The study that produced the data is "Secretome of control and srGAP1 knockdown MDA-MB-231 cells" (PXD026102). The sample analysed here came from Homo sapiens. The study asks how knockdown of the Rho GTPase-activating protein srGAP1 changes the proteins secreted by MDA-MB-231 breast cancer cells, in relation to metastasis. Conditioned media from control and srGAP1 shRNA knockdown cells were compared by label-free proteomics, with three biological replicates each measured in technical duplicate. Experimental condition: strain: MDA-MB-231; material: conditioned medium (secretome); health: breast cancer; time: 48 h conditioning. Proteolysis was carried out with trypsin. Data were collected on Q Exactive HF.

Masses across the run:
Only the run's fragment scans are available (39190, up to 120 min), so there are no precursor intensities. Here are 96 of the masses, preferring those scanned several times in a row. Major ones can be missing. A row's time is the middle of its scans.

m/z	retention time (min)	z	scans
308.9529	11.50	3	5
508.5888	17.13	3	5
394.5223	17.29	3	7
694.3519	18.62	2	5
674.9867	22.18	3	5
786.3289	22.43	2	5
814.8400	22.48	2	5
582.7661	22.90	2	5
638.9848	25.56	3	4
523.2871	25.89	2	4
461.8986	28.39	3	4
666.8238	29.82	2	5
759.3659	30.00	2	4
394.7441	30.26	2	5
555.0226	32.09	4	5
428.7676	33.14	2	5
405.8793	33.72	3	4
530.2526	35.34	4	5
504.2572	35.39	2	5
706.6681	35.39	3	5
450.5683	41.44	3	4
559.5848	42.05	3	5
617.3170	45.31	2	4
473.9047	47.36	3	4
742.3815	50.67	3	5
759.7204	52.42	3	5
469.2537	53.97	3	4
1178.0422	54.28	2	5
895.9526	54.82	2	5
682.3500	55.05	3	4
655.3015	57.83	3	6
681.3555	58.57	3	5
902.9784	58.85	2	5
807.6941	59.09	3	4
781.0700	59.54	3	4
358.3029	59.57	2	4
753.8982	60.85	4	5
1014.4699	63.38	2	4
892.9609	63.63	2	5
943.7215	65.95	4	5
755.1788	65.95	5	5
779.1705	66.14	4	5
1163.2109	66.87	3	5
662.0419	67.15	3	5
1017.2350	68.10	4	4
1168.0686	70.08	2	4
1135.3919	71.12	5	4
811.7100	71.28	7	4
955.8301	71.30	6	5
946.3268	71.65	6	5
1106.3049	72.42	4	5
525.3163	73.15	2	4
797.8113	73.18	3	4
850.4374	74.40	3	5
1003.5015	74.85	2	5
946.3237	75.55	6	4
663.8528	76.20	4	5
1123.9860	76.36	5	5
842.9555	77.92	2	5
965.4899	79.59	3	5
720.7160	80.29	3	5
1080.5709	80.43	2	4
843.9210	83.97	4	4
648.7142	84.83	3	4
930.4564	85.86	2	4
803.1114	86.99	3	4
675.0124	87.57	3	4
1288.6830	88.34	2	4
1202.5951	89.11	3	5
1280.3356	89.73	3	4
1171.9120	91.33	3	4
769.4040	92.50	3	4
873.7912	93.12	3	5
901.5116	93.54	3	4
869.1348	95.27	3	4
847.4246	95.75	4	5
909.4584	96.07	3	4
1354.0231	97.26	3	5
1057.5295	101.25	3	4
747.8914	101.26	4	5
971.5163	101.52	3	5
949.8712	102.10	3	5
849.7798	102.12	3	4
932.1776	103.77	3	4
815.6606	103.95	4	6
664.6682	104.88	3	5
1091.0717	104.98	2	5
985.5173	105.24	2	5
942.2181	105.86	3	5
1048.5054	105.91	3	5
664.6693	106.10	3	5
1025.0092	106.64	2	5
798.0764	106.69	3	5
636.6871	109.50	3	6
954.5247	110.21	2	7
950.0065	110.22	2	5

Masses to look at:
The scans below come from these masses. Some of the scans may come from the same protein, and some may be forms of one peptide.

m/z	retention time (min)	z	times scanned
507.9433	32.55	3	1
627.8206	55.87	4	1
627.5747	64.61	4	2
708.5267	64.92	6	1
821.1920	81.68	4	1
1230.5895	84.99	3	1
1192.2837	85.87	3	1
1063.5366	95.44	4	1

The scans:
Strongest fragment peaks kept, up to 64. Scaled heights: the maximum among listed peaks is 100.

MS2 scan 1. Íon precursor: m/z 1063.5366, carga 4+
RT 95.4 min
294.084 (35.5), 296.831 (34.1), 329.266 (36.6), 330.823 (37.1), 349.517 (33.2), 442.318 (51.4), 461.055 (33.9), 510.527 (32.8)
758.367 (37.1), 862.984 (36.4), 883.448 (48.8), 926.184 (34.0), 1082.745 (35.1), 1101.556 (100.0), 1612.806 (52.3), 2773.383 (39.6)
Proposed peptides:
1) LQAVEGGEVVLPAWYTLHGEVSSSQPWEVPFVMWFFK via the M+1 peak - 0.55
Source protein: Endothelial cell-selective adhesion molecule (ESAM, Q96AP7), if the peptide is right
Peak assignments: y5 at 758.367 | b9 at 883.448 | y8 at 1101.556 | b15 at 1612.806

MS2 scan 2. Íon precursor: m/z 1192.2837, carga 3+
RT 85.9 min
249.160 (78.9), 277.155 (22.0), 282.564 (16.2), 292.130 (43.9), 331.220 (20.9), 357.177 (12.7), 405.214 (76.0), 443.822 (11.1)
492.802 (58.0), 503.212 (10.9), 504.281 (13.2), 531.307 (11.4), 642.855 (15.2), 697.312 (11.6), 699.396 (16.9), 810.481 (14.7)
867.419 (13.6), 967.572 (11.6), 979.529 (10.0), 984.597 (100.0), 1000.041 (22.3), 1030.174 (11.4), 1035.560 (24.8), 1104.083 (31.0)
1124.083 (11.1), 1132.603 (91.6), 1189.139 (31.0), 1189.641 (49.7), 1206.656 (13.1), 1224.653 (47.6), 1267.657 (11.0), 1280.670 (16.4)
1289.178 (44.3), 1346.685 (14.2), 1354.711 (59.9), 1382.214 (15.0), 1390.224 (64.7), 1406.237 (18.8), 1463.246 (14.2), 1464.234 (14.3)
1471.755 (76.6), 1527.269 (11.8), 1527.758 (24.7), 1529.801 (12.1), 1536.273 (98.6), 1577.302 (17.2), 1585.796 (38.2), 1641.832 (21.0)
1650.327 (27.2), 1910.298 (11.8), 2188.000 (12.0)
Proposed peptides:
1) LYQVEYAMEAIGHAGTC[+57.0215]LGILANDGVLLAAERR - 0.99
Source protein: Proteasome subunit alpha type-4 (PSMA4, P25789)
Peak assignments: a2 at 249.160 | b2 at 277.155 | internal YQ at 292.130 | y2 at 331.220 | internal QVE at 357.177 | b3 at 405.214 | y9^2 at 492.802 | b4 at 504.281 | y4 at 531.307 | y12^2 at 642.855 | y13^2 at 699.396 | y7-18 at 810.481 | b7 at 867.419 | y9-17 at 967.572 | y9 at 984.597 | y19^2 at 1000.041 | y20^2 at 1035.560 | y21^2 at 1104.083 | y22-17^2 at 1124.083 | y22^2 at 1132.603 | y23^2 at 1189.139 | y23^2 13C at 1189.641 | y24^2 at 1224.653 | y12-17 at 1267.657 | y25-17^2 at 1280.670 | y25^2 at 1289.178 | y26^2 at 1354.711 | y27^2 at 1390.224 | y28-17^2 at 1463.246 | y28^2 at 1471.755 | y29-18^2 at 1527.269 | y29-17^2 at 1527.758 | y29^2 at 1536.273 | y30-17^2 at 1577.302 | y30^2 at 1585.796

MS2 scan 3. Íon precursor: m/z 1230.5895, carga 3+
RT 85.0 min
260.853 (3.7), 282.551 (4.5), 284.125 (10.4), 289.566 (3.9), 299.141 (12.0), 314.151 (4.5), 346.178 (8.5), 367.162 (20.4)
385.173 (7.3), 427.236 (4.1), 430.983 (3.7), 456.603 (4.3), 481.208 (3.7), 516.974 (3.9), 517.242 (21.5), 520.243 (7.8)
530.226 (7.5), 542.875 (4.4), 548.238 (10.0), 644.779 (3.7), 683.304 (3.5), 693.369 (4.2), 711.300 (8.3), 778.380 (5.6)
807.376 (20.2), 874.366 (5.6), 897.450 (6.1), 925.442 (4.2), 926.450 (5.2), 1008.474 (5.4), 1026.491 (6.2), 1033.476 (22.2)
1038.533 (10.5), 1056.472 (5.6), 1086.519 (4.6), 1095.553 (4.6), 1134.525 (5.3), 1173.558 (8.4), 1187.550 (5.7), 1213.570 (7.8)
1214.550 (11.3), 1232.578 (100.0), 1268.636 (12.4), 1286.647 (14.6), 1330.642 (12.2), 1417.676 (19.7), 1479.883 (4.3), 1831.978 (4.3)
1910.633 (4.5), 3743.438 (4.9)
Proposed peptides:
1) FTPFSLGFEFLPGETYYYISVPTPESSGQC[+57.0215]LR - 0.90
Source protein: Ephrin-A4 (EFNA4, P52798)
Peak assignments: internal PGE at 284.125 | b3 at 346.178 | internal PGET at 385.173 | internal GFEF at 481.208 | y9^2 at 517.242 | internal PGETY at 548.238 | b6 at 693.369 | internal PGETYY at 711.300 | y7 at 807.376 | b8 at 897.450 | b9-18 at 1008.474 | b9 at 1026.491 | y9 at 1033.476 | y10 at 1134.525 | b10 at 1173.558 | y11-18 at 1213.570 | y11-17 at 1214.550 | b11-18 at 1268.636 | b11 at 1286.647 | y12 at 1330.642 | y13 at 1417.676

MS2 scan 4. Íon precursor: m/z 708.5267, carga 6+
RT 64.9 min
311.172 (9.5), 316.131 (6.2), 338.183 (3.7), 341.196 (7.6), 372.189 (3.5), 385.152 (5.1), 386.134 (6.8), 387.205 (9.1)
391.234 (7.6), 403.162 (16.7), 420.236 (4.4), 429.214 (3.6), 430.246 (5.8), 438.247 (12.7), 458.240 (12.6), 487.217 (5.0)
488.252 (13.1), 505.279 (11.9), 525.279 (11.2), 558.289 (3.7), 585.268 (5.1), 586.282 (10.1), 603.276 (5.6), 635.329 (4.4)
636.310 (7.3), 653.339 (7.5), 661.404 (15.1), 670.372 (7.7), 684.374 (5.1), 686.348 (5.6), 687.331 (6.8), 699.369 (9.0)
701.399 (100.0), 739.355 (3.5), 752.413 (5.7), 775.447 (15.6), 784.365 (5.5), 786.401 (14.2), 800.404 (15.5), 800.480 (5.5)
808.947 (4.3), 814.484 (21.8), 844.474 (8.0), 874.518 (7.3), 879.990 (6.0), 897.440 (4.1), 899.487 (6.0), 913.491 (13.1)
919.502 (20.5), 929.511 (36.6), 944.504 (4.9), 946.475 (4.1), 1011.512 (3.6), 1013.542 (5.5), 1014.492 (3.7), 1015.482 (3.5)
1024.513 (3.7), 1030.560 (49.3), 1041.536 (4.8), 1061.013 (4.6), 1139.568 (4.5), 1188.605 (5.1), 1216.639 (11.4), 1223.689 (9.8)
Proposed peptides:
1) TVGGKEDVIWELLNHAQEHFGKDKPDNFQLFQSPHGK - 0.90
Source protein: Serotransferrin (TF, Q29443, Bos taurus), a common contaminant
Peak assignments: y3 at 341.196 | y4-18 at 420.236 | y4 at 438.247 | y5 at 525.279 | y6-18 at 635.329 | y6-17 at 636.310 | y6 at 653.339 | b7 at 687.331 | b8 at 786.401 | y7 at 800.404 | b9 at 899.487 | y8 at 913.491 | y26^3 at 1011.512

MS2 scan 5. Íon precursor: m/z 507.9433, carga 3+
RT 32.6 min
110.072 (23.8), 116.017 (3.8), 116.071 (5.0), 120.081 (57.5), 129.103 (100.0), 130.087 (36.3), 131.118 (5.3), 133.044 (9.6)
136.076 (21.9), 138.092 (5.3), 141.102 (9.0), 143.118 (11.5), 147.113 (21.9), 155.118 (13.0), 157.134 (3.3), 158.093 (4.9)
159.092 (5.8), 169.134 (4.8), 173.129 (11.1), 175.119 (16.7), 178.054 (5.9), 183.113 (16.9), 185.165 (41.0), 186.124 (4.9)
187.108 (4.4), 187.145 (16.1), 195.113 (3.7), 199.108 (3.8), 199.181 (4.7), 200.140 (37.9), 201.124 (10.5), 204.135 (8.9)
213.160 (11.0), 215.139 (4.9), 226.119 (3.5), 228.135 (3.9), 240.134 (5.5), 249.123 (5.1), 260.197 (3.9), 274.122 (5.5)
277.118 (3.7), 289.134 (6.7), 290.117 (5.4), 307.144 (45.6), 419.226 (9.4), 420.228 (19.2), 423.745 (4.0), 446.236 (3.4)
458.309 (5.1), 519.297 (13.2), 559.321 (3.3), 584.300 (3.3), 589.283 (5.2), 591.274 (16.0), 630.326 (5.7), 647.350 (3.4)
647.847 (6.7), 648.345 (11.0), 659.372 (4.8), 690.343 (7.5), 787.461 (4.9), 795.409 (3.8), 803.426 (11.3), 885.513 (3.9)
Proposed peptides:
1) NLKKENFEVLC[+57.0215]K - 0.99
Source protein: Serotransferrin (TF, Q29443, Bos taurus), a common contaminant
Peak assignments: Imm-F at 120.081 | y1-18 at 129.103 | y1-17 at 130.087 | Imm-C(cam) at 133.044 | y1 at 147.113 | a2 at 200.140 | b2 at 228.135 | y2-18 at 289.134 | y2-17 at 290.117 | y2 at 307.144 | y3 at 420.228 | y4 at 519.297 | y5-18 at 630.326 | y10^2 at 647.847 | y5 at 648.345 | y6 at 795.409

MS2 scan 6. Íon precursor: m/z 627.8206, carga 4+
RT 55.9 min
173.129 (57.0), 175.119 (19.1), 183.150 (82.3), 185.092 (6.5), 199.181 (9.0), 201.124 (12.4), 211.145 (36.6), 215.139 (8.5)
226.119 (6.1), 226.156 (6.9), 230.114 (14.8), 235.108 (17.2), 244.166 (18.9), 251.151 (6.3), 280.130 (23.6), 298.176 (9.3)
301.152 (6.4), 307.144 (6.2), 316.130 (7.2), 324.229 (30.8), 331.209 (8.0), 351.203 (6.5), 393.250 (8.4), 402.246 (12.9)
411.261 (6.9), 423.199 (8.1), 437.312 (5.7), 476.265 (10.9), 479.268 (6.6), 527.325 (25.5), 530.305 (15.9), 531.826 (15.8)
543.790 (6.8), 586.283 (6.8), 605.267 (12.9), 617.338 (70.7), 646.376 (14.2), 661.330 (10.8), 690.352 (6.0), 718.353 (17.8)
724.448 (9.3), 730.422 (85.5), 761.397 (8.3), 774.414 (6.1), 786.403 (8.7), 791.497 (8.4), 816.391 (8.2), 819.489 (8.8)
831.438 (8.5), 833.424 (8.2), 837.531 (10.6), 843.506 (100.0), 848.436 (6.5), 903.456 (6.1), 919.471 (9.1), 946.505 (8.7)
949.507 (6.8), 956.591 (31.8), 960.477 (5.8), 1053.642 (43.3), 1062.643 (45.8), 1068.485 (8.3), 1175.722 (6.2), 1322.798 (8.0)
Proposed peptides: unassigned

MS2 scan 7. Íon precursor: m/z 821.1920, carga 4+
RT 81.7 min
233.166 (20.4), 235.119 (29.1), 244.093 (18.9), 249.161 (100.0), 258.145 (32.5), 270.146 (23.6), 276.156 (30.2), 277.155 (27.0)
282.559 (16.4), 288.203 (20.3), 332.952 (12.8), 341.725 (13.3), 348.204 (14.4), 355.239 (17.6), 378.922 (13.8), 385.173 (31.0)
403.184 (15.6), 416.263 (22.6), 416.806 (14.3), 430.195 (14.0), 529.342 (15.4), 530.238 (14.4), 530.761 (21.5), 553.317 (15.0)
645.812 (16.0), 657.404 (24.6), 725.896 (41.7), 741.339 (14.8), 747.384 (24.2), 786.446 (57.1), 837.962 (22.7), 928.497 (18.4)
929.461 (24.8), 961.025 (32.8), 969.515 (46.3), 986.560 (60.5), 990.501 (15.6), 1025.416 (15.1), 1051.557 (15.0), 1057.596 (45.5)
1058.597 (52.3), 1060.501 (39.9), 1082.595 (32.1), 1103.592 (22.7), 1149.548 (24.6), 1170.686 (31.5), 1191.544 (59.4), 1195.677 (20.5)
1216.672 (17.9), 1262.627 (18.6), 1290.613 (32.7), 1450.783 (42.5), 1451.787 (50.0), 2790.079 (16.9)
Proposed peptides:
1) DSLSVNEFKELVTQQLPHLLKDVGSLDEK - 0.90
Source protein: Protein S100-A13 (S100A13, Q99584)
Peak assignments: y2-18 at 258.145 | y2 at 276.156 | internal LPH at 348.204 | b4-18 at 385.173 | b4 at 403.184 | internal SVNE at 430.195 | y13^2 at 725.896 | y7 at 747.384 | y15-17^2 at 837.962 | y17^2 at 961.025 | y9 at 990.501 | y19-17^2 at 1058.597 | y10 at 1103.592 | b10 at 1149.548 | y21^2 at 1195.677 | y11 at 1216.672 | b11 at 1262.627 | y13 at 1450.783 | y13 13C at 1451.787
Likely also present: NTVSREELMMVLASLEQLQIR (3+), giving y2 at 288.203 | y3 at 416.263 | y4 at 529.342 | y5 at 657.404 | y6 at 786.446 | y8 at 986.560 | y9 at 1057.596 | y10 at 1170.686 | b10 at 1191.544 | b11 at 1290.613

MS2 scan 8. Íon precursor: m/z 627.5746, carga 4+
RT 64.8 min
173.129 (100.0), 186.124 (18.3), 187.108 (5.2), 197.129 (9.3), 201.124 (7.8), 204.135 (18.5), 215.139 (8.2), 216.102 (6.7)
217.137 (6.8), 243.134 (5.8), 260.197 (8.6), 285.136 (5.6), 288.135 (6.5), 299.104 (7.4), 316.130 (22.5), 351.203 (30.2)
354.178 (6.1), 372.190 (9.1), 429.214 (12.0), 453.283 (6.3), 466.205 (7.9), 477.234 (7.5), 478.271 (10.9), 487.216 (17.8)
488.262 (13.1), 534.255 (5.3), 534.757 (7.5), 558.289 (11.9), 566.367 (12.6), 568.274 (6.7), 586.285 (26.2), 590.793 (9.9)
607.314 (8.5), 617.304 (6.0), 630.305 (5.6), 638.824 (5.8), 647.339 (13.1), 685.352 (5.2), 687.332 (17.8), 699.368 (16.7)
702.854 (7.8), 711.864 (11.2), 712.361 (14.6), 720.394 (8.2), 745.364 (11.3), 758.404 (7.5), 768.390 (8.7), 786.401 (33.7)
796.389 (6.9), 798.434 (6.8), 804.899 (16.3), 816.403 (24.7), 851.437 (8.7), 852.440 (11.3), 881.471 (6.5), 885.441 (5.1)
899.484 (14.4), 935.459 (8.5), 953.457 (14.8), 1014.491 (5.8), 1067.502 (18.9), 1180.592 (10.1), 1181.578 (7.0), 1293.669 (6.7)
Compared with scan 4, this peptide measures about 1738.85 Da lighter. Recurring here: that scan's b7, b8 and b9.
Proposed peptides:
1) TVGGKEDVIWELLNHAQEHFGK - 0.99
Source protein: Serotransferrin (TF, Q29443, Bos taurus), a common contaminant
Peak assignments: a2 at 173.129 | y2-18 at 186.124 | y2-17 at 187.108 | b2 at 201.124 | y2 at 204.135 | internal EL-28 at 215.139 | internal EL at 243.134 | internal HF at 285.136 | internal WE-28 at 288.135 | internal WE at 316.130 | y3 at 351.203 | internal GGKE at 372.190 | internal IWE at 429.214 | internal HAQE at 466.205 | y8^2 at 477.234 | y4 at 488.262 | y9^2 at 534.255 | y10^2 at 590.793 | y5 at 617.304 | y11-17^2 at 638.824 | y11^2 at 647.339 | b7 at 687.332 | y12-18^2 at 702.854 | y12^2 at 711.864 | y12^2 13C at 712.361 | y6 at 745.364 | a8 at 758.404 | b8-18 at 768.390 | b8 at 786.401 | y13-17^2 at 796.389 | y13^2 at 804.899 | y7 at 816.403 | y14-18^2 at 852.440 | b9-18 at 881.471 | b9 at 899.484 | y8 at 953.457 | y9 at 1067.502 | y10 at 1180.592 | y11 at 1293.669
Likely also present: AGKPVIC[+57.0215]ATQMLESMIK (3+), giving y2 at 260.197 | b5 at 453.283 | y4 at 478.271 | b6 at 566.367 | y5 at 607.314 | y6 at 720.394 | y7 at 851.437

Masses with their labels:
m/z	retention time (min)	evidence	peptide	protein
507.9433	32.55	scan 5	NLKKENFEVLC[+57.0215]K	TF of Bos taurus, a contaminant
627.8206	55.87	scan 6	unassigned	-
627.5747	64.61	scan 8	TVGGKEDVIWELLNHAQEHFGK	TF of Bos taurus, a contaminant
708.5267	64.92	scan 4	TVGGKEDVIWELLNHAQEHFGKDKPDNFQLFQSPHGK	TF of Bos taurus, a contaminant
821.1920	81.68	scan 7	DSLSVNEFKELVTQQLPHLLKDVGSLDEK	S100A13
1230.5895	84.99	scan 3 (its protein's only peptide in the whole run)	FTPFSLGFEFLPGETYYYISVPTPESSGQC[+57.0215]LR	EFNA4 (rests on one peptide)
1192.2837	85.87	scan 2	LYQVEYAMEAIGHAGTC[+57.0215]LGILANDGVLLAAERR	PSMA4
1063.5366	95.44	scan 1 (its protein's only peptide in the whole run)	LQAVEGGEVVLPAWYTLHGEVSSSQPWEVPFVMWFFK via the M+1 peak (uncertain)	ESAM, if the peptide is right (rests on one peptide)

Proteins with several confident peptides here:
- Scans 4, 5 and 8: 3 peptides of Serotransferrin (TF, Q29443, Bos taurus), a common contaminant. These scans cover residues 278-314 and 579-590 of its 704 residues.